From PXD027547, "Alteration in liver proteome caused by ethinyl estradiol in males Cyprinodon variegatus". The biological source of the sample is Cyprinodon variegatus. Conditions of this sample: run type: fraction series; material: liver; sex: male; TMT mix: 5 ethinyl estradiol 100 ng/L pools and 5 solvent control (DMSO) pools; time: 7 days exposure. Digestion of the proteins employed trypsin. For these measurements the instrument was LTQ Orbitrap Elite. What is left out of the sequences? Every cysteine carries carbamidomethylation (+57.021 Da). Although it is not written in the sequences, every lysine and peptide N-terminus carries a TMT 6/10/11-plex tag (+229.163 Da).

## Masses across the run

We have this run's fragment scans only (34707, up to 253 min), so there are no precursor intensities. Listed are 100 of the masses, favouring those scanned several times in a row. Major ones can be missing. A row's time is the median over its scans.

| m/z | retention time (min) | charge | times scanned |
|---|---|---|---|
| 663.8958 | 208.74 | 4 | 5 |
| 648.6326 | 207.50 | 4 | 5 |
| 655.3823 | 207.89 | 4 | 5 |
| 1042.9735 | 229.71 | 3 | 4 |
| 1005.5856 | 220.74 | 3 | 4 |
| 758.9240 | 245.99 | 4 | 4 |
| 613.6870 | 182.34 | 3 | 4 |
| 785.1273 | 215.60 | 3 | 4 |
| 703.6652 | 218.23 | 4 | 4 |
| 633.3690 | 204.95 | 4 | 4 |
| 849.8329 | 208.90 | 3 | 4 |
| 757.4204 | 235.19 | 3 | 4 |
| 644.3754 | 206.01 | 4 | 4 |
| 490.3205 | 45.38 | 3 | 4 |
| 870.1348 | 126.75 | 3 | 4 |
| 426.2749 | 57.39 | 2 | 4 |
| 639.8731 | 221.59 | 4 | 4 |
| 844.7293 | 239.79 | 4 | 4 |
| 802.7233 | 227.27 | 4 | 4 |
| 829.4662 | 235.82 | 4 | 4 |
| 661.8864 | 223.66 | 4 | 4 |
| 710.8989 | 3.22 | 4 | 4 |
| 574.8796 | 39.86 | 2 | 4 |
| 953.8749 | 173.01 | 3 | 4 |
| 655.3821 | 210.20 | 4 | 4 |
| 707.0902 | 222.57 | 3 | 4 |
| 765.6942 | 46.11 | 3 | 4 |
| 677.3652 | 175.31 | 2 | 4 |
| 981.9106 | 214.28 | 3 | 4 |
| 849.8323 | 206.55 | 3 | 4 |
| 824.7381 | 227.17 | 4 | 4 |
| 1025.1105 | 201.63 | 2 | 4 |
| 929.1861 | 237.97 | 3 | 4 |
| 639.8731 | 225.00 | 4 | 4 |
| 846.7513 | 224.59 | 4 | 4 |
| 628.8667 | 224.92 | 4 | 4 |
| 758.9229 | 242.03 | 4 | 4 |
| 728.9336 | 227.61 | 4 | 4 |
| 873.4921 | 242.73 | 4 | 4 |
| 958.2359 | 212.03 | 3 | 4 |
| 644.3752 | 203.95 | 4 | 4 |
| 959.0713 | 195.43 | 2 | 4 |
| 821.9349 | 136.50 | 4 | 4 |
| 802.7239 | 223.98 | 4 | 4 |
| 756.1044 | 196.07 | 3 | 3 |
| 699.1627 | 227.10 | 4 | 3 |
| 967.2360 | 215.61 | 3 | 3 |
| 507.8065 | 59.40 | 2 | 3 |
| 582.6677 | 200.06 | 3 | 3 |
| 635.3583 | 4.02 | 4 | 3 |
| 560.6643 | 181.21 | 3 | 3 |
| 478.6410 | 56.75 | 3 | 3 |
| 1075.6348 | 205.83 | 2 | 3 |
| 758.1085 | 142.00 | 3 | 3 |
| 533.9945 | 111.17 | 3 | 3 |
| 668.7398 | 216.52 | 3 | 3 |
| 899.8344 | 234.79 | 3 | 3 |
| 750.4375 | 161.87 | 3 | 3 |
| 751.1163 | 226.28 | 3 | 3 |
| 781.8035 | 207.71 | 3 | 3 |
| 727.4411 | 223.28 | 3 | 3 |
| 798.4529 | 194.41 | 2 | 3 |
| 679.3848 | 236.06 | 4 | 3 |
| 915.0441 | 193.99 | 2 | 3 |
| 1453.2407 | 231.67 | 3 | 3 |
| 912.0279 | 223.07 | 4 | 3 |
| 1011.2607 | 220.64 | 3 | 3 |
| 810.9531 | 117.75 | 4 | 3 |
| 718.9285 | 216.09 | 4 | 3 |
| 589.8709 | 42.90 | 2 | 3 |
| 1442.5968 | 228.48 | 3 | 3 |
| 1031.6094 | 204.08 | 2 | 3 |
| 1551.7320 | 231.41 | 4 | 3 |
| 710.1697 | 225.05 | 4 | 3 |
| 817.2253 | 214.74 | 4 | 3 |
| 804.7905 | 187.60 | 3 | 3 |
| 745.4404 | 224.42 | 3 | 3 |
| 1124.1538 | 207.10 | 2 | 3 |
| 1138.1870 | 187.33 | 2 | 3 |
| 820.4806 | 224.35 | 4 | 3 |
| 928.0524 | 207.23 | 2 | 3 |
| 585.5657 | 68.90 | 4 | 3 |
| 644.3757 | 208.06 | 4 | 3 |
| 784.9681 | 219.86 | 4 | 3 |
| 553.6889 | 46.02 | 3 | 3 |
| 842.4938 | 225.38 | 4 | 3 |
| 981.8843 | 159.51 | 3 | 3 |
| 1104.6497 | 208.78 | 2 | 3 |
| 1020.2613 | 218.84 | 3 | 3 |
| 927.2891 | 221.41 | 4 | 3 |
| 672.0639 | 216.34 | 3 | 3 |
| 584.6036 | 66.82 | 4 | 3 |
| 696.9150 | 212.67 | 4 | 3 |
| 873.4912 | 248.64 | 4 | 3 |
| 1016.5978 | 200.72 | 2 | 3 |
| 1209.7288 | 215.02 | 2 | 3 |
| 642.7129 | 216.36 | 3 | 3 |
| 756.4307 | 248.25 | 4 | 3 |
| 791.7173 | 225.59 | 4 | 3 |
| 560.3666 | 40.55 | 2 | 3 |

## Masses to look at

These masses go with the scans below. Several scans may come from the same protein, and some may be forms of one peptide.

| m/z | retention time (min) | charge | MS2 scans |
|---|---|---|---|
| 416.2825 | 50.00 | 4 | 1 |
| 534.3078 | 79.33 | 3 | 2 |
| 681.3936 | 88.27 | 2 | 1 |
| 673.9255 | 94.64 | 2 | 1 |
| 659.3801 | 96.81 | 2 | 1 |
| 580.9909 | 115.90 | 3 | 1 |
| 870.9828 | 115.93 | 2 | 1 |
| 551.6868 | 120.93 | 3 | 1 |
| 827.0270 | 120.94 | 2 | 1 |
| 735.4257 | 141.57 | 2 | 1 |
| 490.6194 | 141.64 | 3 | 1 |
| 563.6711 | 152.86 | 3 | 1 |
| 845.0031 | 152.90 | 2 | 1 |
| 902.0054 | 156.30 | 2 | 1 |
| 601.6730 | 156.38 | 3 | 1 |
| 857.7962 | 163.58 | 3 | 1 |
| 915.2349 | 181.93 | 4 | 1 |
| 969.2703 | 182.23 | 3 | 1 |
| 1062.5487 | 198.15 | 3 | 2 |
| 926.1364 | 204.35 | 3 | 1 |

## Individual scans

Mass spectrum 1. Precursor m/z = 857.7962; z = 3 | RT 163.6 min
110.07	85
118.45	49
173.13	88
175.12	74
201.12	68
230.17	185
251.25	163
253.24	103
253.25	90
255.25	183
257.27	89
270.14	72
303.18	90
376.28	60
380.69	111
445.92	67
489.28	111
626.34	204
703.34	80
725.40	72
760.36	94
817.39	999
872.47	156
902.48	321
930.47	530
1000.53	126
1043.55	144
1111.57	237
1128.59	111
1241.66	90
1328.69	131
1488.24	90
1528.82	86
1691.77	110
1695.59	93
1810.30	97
Proposed peptides:
1. SEEQGGLISLSLQQFVHSVGAR | confident, 99%
Protein: Formimidoyltransferase-cyclodeaminase (A0A3Q2GP33)
Identified fragments: y1 = 175.12 | y3 = 303.18 | y5 = 489.28 | y6 = 626.34 | y7 = 725.40 | y8 = 872.47 | y9 = 1000.53 | y10 = 1128.59 | y11 = 1241.66 | y12 = 1328.69 | y14 = 1528.82 | b4 = 703.34 | b5 = 760.36 | b6 = 817.39 | b7 = 930.47 | b8 = 1043.55 | y10-NH3 = 1111.57 | a7 = 902.48 | internal IS-CO = 173.13 | internal IS = 201.12 | Imm-H = 110.07 | cleaved tag = 230.17

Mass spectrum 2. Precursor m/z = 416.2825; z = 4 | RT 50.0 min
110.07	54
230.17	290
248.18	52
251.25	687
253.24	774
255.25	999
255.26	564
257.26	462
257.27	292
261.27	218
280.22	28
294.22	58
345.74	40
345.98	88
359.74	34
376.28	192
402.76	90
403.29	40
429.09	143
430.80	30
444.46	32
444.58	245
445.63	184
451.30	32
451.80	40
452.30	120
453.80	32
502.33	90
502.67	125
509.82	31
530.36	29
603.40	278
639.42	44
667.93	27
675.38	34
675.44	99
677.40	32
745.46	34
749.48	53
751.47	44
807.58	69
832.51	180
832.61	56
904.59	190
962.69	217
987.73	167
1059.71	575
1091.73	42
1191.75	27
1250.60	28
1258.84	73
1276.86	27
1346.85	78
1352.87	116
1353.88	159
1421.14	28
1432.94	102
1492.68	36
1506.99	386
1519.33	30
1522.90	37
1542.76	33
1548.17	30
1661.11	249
Proposed peptides: no reliable match

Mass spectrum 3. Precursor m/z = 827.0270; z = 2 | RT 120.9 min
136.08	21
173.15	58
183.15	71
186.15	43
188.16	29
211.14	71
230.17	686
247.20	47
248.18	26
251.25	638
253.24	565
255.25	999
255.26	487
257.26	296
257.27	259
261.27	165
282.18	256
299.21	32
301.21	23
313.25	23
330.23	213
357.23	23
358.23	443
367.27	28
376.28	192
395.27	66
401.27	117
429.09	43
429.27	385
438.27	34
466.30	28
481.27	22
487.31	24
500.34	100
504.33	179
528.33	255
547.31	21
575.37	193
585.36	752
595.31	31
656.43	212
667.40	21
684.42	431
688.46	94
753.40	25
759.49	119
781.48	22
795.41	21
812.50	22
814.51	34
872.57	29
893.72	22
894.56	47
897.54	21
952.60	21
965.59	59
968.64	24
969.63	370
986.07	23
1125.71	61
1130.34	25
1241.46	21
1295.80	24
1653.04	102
Proposed peptides:
1. QAVGVPLALAQK | confident, 99%
Protein: Formimidoyltransferase-cyclodeaminase (A0A3Q2GP33)
Identified fragments: y1 = 376.28 | y2 = 504.33 | y3 = 575.37 | y4 = 688.46 | y5 = 759.49 | y6 = 872.57 | y7 = 969.63 | y9 = 1125.71 | b1 = 358.23 | b2 = 429.27 | b3 = 528.33 | b4 = 585.36 | b5 = 684.42 | b6 = 781.48 | b7 = 894.56 | b8 = 965.59 | y2-NH3 = 487.31 | y7-NH3 = 952.60 | b5-NH3 = 667.40 | a1 = 330.23 | a2 = 401.27 | a3 = 500.34 | a5 = 656.43 | precursor = 1653.04 | internal PL-CO = 183.15 | internal PL = 211.14 | internal PLA = 282.18 | internal PLAL = 395.27 | internal PLALA = 466.30 | cleaved tag = 230.17

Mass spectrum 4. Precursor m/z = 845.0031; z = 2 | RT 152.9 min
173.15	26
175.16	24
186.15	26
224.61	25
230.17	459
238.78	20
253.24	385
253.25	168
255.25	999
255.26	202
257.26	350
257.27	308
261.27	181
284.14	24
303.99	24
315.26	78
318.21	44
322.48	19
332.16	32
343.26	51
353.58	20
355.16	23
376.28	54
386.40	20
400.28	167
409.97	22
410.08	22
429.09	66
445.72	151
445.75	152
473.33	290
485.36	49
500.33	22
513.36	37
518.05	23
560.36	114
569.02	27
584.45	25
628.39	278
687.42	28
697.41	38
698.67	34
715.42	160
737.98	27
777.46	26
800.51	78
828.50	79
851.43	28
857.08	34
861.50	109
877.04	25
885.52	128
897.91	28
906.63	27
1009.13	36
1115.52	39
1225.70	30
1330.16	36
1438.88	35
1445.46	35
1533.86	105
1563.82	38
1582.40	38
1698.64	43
Proposed peptides:
1. LGLDSLGPFSPK | confident, 99%
Protein: Formimidoyltransferase-cyclodeaminase (A0A3Q2GP33)
Identified fragments: y1 = 376.28 | y2 = 473.33 | y3 = 560.36 | y6 = 861.50 | b1 = 343.26 | b2 = 400.28 | b3 = 513.36 | b4 = 628.39 | b5 = 715.42 | b6 = 828.50 | b7 = 885.52 | b5-H2O = 697.41 | a1 = 315.26 | a3 = 485.36 | a6 = 800.51 | internal PFS = 332.16 | cleaved tag = 230.17

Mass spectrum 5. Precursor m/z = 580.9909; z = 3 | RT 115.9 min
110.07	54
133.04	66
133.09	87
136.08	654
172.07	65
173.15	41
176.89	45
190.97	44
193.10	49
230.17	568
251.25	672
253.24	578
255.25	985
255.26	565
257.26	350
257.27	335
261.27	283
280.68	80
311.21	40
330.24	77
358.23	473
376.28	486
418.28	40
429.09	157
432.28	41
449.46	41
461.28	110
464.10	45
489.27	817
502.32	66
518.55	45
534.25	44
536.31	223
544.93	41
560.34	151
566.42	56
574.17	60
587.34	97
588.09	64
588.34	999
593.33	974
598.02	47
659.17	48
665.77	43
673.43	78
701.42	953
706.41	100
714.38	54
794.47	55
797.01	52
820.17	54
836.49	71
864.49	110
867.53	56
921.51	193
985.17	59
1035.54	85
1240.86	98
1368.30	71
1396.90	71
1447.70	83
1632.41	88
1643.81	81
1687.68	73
Proposed peptides:
1. QMVLYGNIGCK | confident, 99%
Protein: Formimidoyltransferase-cyclodeaminase (A0A3Q2GP33)
Identified fragments: y1 = 376.28 | y2 = 536.31 | y3 = 593.33 | y4 = 706.41 | b1 = 358.23 | b2 = 489.27 | b3 = 588.34 | b4 = 701.42 | b5 = 864.49 | b6 = 921.51 | b7 = 1035.54 | a1 = 330.24 | a2 = 461.28 | a3 = 560.34 | a4 = 673.43 | a5 = 836.49 | internal GN = 172.07 | Imm-C(cam) = 133.04 | Imm-Y = 136.08 | cleaved tag = 230.17

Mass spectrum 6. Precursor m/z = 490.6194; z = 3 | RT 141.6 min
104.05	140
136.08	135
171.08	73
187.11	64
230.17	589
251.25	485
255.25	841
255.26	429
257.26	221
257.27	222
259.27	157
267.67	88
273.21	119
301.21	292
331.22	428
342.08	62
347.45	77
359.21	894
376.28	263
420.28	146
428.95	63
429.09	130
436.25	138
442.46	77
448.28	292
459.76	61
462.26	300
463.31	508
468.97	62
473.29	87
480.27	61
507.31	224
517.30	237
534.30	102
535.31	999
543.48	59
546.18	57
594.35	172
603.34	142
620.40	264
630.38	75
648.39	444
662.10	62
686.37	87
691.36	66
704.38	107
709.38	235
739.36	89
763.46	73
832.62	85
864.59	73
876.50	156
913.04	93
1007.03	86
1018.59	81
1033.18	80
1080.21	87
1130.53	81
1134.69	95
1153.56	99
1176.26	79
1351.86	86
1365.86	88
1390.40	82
Proposed peptides:
1. AFSLIDMSK | confident, 99%
Protein: Formimidoyltransferase-cyclodeaminase (A0A3Q2GP33)
Identified fragments: y1 = 376.28 | y2 = 463.31 | y3 = 594.35 | y4 = 709.38 | b1 = 301.21 | b2 = 448.28 | b3 = 535.31 | b4 = 648.39 | b6 = 876.50 | y4-H2O = 691.36 | y6-NH3++ = 459.76 | b3-H2O = 517.30 | b4-H2O = 630.38 | a1 = 273.21 | a2 = 420.28 | a3 = 507.31 | a4 = 620.40 | Imm-M = 104.05 | cleaved tag = 230.17

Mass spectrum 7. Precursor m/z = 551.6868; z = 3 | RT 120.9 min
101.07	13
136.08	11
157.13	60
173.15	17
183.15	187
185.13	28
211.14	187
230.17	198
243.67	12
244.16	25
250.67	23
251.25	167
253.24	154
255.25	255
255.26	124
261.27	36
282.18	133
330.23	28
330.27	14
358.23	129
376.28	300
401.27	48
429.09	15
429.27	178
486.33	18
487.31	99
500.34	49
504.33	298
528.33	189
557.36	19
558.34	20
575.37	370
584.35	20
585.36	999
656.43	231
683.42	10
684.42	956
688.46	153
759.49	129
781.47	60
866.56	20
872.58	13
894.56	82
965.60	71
Same neutral mass as scan 3, at another charge and at about the same time. The peaks in common include scan 3's b7, b8, y1, y2, y3, y4, y5 and y6.
Proposed peptides:
1. QAVGVPLALAQK | confident, 99%
Protein: Formimidoyltransferase-cyclodeaminase (A0A3Q2GP33)
Identified fragments: y1 = 376.28 | y2 = 504.33 | y3 = 575.37 | y4 = 688.46 | y5 = 759.49 | y6 = 872.58 | b1 = 358.23 | b2 = 429.27 | b3 = 528.33 | b4 = 585.36 | b5 = 684.42 | b6 = 781.47 | b7 = 894.56 | b8 = 965.60 | y2-H2O = 486.33 | y2-NH3 = 487.31 | y2-NH3++ = 244.16 | y3-H2O = 557.36 | y3-NH3 = 558.34 | a1 = 330.23 | a2 = 401.27 | a3 = 500.34 | a5 = 656.43 | a7 = 866.56 | internal LA-CO = 157.13 | internal PL-CO = 183.15 | internal LA = 185.13 | internal PL = 211.14 | internal PLA = 282.18 | Imm-Q = 101.07 | cleaved tag = 230.17

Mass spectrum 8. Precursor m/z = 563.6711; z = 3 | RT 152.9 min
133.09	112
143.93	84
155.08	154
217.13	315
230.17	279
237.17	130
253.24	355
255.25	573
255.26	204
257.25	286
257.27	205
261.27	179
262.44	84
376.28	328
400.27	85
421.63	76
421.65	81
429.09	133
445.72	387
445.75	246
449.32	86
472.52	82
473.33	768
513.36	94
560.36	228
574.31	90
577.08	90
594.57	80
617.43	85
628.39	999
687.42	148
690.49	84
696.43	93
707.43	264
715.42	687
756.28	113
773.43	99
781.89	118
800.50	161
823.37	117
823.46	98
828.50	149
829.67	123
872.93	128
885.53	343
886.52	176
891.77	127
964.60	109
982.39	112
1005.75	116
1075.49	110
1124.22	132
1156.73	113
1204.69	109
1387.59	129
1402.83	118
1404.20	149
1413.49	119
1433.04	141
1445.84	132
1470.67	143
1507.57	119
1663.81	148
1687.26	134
The same neutral mass as scan 4, at another charge and at about the same time. Shared peaks include that scan's b3, b4, b5, b6, b7, y1, y2 and y3.
Proposed peptides:
1. LGLDSLGPFSPK | confident, 99%
Protein: Formimidoyltransferase-cyclodeaminase (A0A3Q2GP33)
Identified fragments: y1 = 376.28 | y2 = 473.33 | y2++ = 237.17 | y3 = 560.36 | y4 = 707.43 | b2 = 400.27 | b3 = 513.36 | b4 = 628.39 | b5 = 715.42 | b6 = 828.50 | b7 = 885.53 | a5 = 687.42 | a6 = 800.50 | cleaved tag = 230.17

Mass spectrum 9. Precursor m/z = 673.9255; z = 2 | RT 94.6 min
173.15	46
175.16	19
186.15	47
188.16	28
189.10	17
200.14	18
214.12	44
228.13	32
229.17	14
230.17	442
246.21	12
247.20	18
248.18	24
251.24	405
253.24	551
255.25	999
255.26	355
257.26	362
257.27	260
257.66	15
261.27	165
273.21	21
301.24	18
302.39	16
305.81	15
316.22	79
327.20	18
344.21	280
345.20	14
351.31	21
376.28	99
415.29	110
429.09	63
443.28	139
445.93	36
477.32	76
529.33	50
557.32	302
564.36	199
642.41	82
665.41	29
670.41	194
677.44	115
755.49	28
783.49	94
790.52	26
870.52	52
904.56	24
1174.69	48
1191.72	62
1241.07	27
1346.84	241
Proposed peptides:
1. NVNLISTK | confident, 99%
Protein: Formimidoyltransferase-cyclodeaminase (A0A3Q2GP33)
Identified fragments: y1 = 376.28 | y2 = 477.32 | y3 = 564.36 | y4 = 677.44 | y5 = 790.52 | y6 = 904.56 | b1 = 344.21 | b2 = 443.28 | b3 = 557.32 | b4 = 670.41 | b5 = 783.49 | a1 = 316.22 | a2 = 415.29 | a3 = 529.33 | a4 = 642.41 | a5 = 755.49 | precursor-NH3++ = 665.41 | precursor = 1346.84 | internal VNL = 327.20 | cleaved tag = 230.17

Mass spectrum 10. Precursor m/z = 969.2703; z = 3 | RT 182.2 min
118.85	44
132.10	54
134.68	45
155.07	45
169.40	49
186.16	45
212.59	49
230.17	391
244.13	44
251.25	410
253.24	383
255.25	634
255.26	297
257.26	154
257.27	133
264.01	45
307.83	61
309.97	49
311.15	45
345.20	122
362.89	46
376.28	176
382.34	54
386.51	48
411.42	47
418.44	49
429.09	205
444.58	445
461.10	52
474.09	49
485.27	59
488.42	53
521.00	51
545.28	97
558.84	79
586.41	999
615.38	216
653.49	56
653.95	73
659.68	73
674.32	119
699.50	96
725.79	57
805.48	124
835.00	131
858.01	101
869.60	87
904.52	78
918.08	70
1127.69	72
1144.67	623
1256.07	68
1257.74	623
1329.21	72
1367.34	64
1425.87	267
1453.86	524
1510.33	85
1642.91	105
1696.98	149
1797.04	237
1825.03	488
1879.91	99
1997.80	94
Proposed peptides:
1. DAEELKLPVVGSQIVGLIPLK | confident, 99%
Protein: Formimidoyltransferase-cyclodeaminase (A0A3Q2GP33)
Identified fragments: y1 = 376.28 | y3 = 586.41 | y4 = 699.50 | y6 = 869.60 | b1 = 345.20 | b3 = 545.28 | b4 = 674.32 | b6 = 1144.67 | b7 = 1257.74 | b9 = 1453.86 | b11++ = 805.48 | b12 = 1696.98 | b13 = 1825.03 | a9 = 1425.87 | a13 = 1797.04 | internal VGS = 244.13 | cleaved tag = 230.17

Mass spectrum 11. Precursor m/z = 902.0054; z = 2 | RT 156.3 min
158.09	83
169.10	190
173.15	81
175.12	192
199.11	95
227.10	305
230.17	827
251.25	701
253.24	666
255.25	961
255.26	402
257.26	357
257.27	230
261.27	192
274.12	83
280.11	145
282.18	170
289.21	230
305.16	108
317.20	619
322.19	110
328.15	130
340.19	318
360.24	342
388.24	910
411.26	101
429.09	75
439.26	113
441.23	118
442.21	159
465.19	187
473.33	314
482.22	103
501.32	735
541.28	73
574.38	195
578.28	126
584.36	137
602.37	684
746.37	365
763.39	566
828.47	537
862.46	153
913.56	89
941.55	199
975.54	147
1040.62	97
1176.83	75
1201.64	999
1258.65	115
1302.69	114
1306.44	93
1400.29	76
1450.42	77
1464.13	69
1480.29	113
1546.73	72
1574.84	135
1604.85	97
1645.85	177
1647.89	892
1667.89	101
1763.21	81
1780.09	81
Proposed peptides:
1. SALTPELVPALCFR | confident, 99%
Protein: Family with sequence similarity 120 member C (A0A3Q2CRZ1)
Identified fragments: y1 = 175.12 | y2 = 322.19 | y3 = 482.22 | y6 = 763.39 | y7 = 862.46 | y8 = 975.54 | y10 = 1201.64 | y11 = 1302.69 | b1 = 317.20 | b2 = 388.24 | b3 = 501.32 | b4 = 602.37 | b6 = 828.47 | b7 = 941.55 | b8 = 1040.62 | y1-NH3 = 158.09 | y2-NH3 = 305.16 | y3-NH3 = 465.19 | y4-NH3 = 578.28 | y6-NH3 = 746.37 | b4-H2O = 584.36 | a1 = 289.21 | a2 = 360.24 | a3 = 473.33 | a4 = 574.38 | a7 = 913.56 | internal PA = 169.10 | internal TP = 199.11 | internal PE = 227.10 | internal LC = 274.12 | internal PAL = 282.18 | internal TPE = 328.15 | internal PEL = 340.19 | internal PELV = 439.26 | internal LTPE = 441.23 | internal PALC = 442.21 | cleaved tag = 230.17

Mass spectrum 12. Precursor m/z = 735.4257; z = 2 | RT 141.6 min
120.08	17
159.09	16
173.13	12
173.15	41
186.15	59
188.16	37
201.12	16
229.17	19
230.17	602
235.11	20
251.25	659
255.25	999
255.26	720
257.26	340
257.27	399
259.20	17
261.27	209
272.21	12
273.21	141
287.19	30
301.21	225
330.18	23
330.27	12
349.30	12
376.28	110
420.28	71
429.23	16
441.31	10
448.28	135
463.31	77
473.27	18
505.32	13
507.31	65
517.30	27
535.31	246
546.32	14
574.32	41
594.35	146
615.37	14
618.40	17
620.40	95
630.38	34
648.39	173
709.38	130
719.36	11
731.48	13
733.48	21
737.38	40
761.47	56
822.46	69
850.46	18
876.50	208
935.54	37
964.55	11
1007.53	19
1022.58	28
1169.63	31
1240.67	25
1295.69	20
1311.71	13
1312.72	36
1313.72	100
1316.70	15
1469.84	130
The same neutral mass as scan 6, in a different charge state and at about the same time. The peaks in common include scan 6's b2, b3, b4, b6, y1, y2, y3 and y4.
Proposed peptides:
1. AFSLIDMSK | confident, 99%
Protein: Formimidoyltransferase-cyclodeaminase (A0A3Q2GP33)
Identified fragments: y1 = 376.28 | y2 = 463.31 | y3 = 594.35 | y4 = 709.38 | y5 = 822.46 | y6 = 935.54 | y7 = 1022.58 | b1 = 301.21 | b2 = 448.28 | b3 = 535.31 | b4 = 648.39 | b5 = 761.47 | b6 = 876.50 | b7 = 1007.53 | b3-H2O = 517.30 | b4-H2O = 630.38 | a1 = 273.21 | a2 = 420.28 | a3 = 507.31 | a4 = 620.40 | a5 = 733.48 | precursor = 1469.84 | internal SLID = 429.23 | Imm-F = 120.08 | cleaved tag = 230.17

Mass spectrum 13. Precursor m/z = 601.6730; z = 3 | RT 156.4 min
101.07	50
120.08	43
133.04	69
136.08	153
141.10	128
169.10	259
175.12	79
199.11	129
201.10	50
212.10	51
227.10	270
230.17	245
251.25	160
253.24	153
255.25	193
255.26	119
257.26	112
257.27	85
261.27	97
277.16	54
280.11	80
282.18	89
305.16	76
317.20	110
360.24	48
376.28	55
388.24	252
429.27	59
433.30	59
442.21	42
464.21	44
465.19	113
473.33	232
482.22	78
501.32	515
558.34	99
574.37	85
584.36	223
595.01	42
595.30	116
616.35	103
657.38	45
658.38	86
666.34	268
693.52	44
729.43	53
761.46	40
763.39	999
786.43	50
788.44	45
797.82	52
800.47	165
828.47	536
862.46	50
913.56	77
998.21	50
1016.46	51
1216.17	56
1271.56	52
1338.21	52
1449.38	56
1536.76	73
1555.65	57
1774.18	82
The same neutral mass as scan 11, in a different charge state and at about the same time. The peaks in common include that scan's b1, b2, b3, b6, y1, y3, y6 and y7.
Proposed peptides:
1. SALTPELVPALCFR | confident, 99%
Protein: Family with sequence similarity 120 member C (A0A3Q2CRZ1)
Identified fragments: y1 = 175.12 | y3 = 482.22 | y4 = 595.30 | y5 = 666.34 | y6 = 763.39 | y7 = 862.46 | b1 = 317.20 | b2 = 388.24 | b3 = 501.32 | b6 = 828.47 | y2-NH3 = 305.16 | y3-H2O = 464.21 | y3-NH3 = 465.19 | b4-H2O = 584.36 | a2 = 360.24 | a3 = 473.33 | a6 = 800.47 | internal PA-CO = 141.10 | internal PA = 169.10 | internal TP = 199.11 | internal PE = 227.10 | internal PAL = 282.18 | internal PALC = 442.21 | Imm-F = 120.08 | Imm-C(cam) = 133.04 | cleaved tag = 230.17

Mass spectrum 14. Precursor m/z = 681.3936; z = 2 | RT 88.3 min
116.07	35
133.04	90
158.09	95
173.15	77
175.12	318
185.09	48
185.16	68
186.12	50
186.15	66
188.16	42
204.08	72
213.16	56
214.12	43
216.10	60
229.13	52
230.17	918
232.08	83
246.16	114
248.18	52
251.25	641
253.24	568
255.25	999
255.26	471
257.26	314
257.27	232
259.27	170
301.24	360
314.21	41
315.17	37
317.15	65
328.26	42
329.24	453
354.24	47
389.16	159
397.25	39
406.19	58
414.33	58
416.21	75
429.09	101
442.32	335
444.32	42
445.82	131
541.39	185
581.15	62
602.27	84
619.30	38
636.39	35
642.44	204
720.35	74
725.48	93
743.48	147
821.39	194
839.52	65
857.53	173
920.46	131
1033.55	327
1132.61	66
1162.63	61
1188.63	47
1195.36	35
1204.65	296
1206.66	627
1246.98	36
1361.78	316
Proposed peptides:
1. VLVTTNVCAR | confident, 99%
Protein: RNA helicase (A0A3Q2CY18)
Identified fragments: y1 = 175.12 | y2 = 246.16 | y3 = 406.19 | y5 = 619.30 | y6 = 720.35 | y7 = 821.39 | y8 = 920.46 | y9 = 1033.55 | b1 = 329.24 | b2 = 442.32 | b3 = 541.39 | b4 = 642.44 | b5 = 743.48 | b6 = 857.53 | y1-NH3 = 158.09 | y2-NH3 = 229.13 | y3-NH3 = 389.16 | y5-NH3 = 602.27 | b5-H2O = 725.48 | b6-H2O = 839.52 | a1 = 301.24 | a2 = 414.33 | precursor = 1361.78 | internal LVT = 314.21 | internal TNV = 315.17 | internal TTN = 317.15 | internal VTTN = 416.21 | Imm-C(cam) = 133.04 | cleaved tag = 230.17

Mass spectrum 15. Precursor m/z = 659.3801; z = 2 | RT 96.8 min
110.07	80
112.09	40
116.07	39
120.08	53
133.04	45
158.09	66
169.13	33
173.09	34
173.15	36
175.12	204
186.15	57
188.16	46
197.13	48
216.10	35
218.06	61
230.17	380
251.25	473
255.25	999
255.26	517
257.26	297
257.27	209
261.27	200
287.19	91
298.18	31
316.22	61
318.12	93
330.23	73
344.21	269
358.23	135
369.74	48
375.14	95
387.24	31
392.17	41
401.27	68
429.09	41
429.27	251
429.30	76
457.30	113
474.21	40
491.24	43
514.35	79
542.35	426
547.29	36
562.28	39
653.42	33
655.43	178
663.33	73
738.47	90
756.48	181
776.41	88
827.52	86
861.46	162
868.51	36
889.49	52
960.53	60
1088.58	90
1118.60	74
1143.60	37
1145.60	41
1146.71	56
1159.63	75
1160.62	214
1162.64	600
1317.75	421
Proposed peptides:
1. GAALITAVGCR | confident, 99%
Protein: hexokinase (A0A3Q2CRP7)
Identified fragments: y1 = 175.12 | y3 = 392.17 | y4 = 491.24 | y5 = 562.28 | y6 = 663.33 | y7 = 776.41 | y8 = 889.49 | y9 = 960.53 | b1 = 287.19 | b2 = 358.23 | b3 = 429.27 | b4 = 542.35 | b5 = 655.43 | b6 = 756.48 | b7 = 827.52 | y1-NH3 = 158.09 | y2-NH3 = 318.12 | y3-NH3 = 375.14 | y4-NH3 = 474.21 | b6-H2O = 738.47 | a2 = 330.23 | a3 = 401.27 | a4 = 514.35 | precursor = 1317.75 | Imm-R-NH3 = 112.09 | Imm-C(cam) = 133.04 | cleaved tag = 230.17

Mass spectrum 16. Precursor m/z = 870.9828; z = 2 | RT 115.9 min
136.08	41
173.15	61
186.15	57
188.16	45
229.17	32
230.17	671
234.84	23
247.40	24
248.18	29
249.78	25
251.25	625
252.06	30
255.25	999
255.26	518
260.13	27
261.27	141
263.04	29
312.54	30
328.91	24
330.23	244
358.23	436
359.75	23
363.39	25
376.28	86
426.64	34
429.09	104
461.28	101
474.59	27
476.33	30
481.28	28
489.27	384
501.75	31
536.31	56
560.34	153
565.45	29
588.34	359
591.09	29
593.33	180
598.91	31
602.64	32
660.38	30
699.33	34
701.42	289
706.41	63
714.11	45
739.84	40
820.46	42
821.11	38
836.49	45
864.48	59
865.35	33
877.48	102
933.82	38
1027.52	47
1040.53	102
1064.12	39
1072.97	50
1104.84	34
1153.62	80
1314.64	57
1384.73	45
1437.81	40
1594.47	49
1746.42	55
The same neutral mass as scan 5, at another charge and at about the same time. Shared peaks include that scan's b2, b3, b4, b5, y1, y2, y3 and y4.
Proposed peptides:
1. QMVLYGNIGCK | confident, 99%
Protein: Formimidoyltransferase-cyclodeaminase (A0A3Q2GP33)
Identified fragments: y1 = 376.28 | y2 = 536.31 | y3 = 593.33 | y4 = 706.41 | y5 = 820.46 | y6 = 877.48 | y7 = 1040.53 | y8 = 1153.62 | b1 = 358.23 | b2 = 489.27 | b3 = 588.34 | b4 = 701.42 | b5 = 864.48 | a1 = 330.23 | a2 = 461.28 | a3 = 560.34 | a5 = 836.49 | Imm-Y = 136.08 | cleaved tag = 230.17

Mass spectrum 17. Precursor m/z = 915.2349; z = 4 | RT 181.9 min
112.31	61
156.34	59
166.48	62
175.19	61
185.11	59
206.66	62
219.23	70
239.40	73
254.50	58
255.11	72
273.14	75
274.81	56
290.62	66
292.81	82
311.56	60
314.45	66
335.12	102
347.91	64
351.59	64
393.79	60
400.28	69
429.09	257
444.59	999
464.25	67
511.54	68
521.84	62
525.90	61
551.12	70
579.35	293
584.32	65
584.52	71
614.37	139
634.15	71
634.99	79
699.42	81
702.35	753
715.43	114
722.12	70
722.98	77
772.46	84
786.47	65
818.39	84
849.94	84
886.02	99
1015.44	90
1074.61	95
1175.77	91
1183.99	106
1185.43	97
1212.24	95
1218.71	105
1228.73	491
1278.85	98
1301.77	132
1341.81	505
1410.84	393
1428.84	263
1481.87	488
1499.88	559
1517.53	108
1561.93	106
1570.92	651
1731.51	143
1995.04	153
Proposed peptides:
1. DKQVIDAISAAISQTPGCSLLDVDPGASTNR | fairly confident, 90%
Protein: Formimidoyltransferase-cyclodeaminase (A0A3Q2GP33)
Identified fragments: y7 = 702.35 | b5++ = 521.84 | b6++ = 579.35 | b7 = 1228.73 | b8 = 1341.81 | b9 = 1428.84 | b10 = 1499.88 | b11 = 1570.92 | b13++ = 886.02 | b9-H2O = 1410.84 | b10-H2O = 1481.87

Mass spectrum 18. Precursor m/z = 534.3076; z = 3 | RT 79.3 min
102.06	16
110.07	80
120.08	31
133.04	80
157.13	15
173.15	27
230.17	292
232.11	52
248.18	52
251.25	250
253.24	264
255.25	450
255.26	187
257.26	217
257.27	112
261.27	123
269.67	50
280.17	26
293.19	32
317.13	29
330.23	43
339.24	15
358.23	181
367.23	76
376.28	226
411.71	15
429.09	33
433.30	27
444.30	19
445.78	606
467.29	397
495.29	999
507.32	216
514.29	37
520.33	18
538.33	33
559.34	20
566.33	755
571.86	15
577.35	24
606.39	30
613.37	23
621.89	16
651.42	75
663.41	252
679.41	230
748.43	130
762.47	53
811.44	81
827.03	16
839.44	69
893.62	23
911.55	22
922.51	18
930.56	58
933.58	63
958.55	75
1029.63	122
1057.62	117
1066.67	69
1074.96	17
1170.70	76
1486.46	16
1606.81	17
Proposed peptides:
1. QHALCVGVMK | confident, 99%
Protein: Malignant T-cell-amplified sequence (A0A3Q2CFX9)
Identified fragments: y1 = 376.28 | y2 = 507.32 | y3 = 606.39 | y4 = 663.41 | y5 = 762.47 | y6 = 922.51 | b1 = 358.23 | b2 = 495.29 | b3 = 566.33 | b4 = 679.41 | b5 = 839.44 | b5-NH3++ = 411.71 | a1 = 330.23 | a2 = 467.29 | a3 = 538.33 | a4 = 651.42 | a5 = 811.44 | internal CVG = 317.13 | Imm-H = 110.07 | Imm-C(cam) = 133.04 | cleaved tag = 230.17

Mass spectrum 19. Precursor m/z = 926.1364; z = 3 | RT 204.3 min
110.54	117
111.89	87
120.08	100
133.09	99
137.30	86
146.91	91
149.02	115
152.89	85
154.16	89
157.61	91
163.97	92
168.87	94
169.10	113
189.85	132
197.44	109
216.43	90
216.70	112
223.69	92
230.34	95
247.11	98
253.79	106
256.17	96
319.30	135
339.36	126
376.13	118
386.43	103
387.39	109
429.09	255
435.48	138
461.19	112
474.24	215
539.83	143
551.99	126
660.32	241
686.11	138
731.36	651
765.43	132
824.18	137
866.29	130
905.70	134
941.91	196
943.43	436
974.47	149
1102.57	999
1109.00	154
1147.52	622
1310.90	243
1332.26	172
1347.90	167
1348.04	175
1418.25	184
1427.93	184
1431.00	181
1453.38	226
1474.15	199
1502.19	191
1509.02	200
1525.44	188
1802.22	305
Proposed peptides:
1. EDWAPDFGPALFVPSWGATVTGAR | fairly confident, 90%
Protein: Formimidoyltransferase-cyclodeaminase (A0A3Q2GP33)
Identified fragments: y11 = 1102.57 | b2 = 474.24 | b3 = 660.32 | b4 = 731.36 | b6 = 943.43 | b8 = 1147.52 | Imm-F = 120.08

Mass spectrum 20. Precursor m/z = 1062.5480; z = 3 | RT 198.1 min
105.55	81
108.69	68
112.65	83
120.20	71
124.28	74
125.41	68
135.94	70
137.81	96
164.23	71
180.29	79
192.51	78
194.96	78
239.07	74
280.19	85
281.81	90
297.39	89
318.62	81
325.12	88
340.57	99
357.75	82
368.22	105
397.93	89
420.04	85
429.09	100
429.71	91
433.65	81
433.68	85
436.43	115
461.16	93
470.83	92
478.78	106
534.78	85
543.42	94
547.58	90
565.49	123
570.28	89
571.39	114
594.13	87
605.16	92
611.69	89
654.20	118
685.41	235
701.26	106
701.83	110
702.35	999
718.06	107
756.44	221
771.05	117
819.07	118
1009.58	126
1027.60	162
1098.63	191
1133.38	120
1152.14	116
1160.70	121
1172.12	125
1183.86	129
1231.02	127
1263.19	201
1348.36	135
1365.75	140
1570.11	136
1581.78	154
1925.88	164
Compared with scan 17, this peptide measures about 472.29 Da lighter. The peaks in common include scan 17's y7. Shifted by that mass: scan 17's b7 to 756.44 (b5 here), b10 to 1027.60 (b8 here), b11 to 1098.63 (b9 here).
Proposed peptides:
1. QVIDAISAAISQTPGCSLLDVDPGASTNR | tentative, 60%
Protein: Formimidoyltransferase-cyclodeaminase (A0A3Q2GP33), if the peptide is right
Identified fragments: y7 = 702.35 | b4 = 685.41 | b5 = 756.44 | b8 = 1027.60 | b9 = 1098.63 | b8-H2O = 1009.58

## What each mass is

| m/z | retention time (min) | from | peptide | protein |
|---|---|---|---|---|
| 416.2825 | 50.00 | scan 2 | no label | - |
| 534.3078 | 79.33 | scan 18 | QHALCVGVMK | Malignant T-cell-amplified sequence (A0A3Q2CFX9) |
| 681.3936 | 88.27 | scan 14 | VLVTTNVCAR | RNA helicase (A0A3Q2CY18) |
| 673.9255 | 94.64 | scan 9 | NVNLISTK | Formimidoyltransferase-cyclodeaminase (A0A3Q2GP33) |
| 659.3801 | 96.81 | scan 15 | GAALITAVGCR | hexokinase (A0A3Q2CRP7) |
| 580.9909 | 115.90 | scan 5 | QMVLYGNIGCK | Formimidoyltransferase-cyclodeaminase (A0A3Q2GP33) |
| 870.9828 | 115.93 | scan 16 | QMVLYGNIGCK | Formimidoyltransferase-cyclodeaminase (A0A3Q2GP33) |
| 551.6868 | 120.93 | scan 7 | QAVGVPLALAQK | Formimidoyltransferase-cyclodeaminase (A0A3Q2GP33) |
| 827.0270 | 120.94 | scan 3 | QAVGVPLALAQK | Formimidoyltransferase-cyclodeaminase (A0A3Q2GP33) |
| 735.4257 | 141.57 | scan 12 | AFSLIDMSK | Formimidoyltransferase-cyclodeaminase (A0A3Q2GP33) |
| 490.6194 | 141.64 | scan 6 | AFSLIDMSK | Formimidoyltransferase-cyclodeaminase (A0A3Q2GP33) |
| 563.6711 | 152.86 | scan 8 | LGLDSLGPFSPK | Formimidoyltransferase-cyclodeaminase (A0A3Q2GP33) |
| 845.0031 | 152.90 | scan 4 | LGLDSLGPFSPK | Formimidoyltransferase-cyclodeaminase (A0A3Q2GP33) |
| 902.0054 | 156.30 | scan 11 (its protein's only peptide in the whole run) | SALTPELVPALCFR | Family with sequence similarity 120 member C (A0A3Q2CRZ1) (rests on one peptide) |
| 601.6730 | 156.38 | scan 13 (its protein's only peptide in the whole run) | SALTPELVPALCFR | Family with sequence similarity 120 member C (A0A3Q2CRZ1) (rests on one peptide) |
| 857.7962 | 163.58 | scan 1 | SEEQGGLISLSLQQFVHSVGAR | Formimidoyltransferase-cyclodeaminase (A0A3Q2GP33) |
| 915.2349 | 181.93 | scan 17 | DKQVIDAISAAISQTPGCSLLDVDPGASTNR | Formimidoyltransferase-cyclodeaminase (A0A3Q2GP33) |
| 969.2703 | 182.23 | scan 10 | DAEELKLPVVGSQIVGLIPLK | Formimidoyltransferase-cyclodeaminase (A0A3Q2GP33) |
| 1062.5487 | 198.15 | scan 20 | QVIDAISAAISQTPGCSLLDVDPGASTNR (uncertain) | Formimidoyltransferase-cyclodeaminase (A0A3Q2GP33), if the peptide is right |
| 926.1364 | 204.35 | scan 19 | EDWAPDFGPALFVPSWGATVTGAR | Formimidoyltransferase-cyclodeaminase (A0A3Q2GP33) |

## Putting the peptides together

- Scans 1, 3, 4, 5, 6, 7, 8, 9, 10, 12, 16, 17 and 19: 9 peptides of Formimidoyltransferase-cyclodeaminase (A0A3Q2GP33). These scans cover residues 16-46, 69-77, 156-179, 186-193, 256-276, 307-318, 328-349, 445-456 and 466-476 of its 539 residues. Scan 20 may belong here too.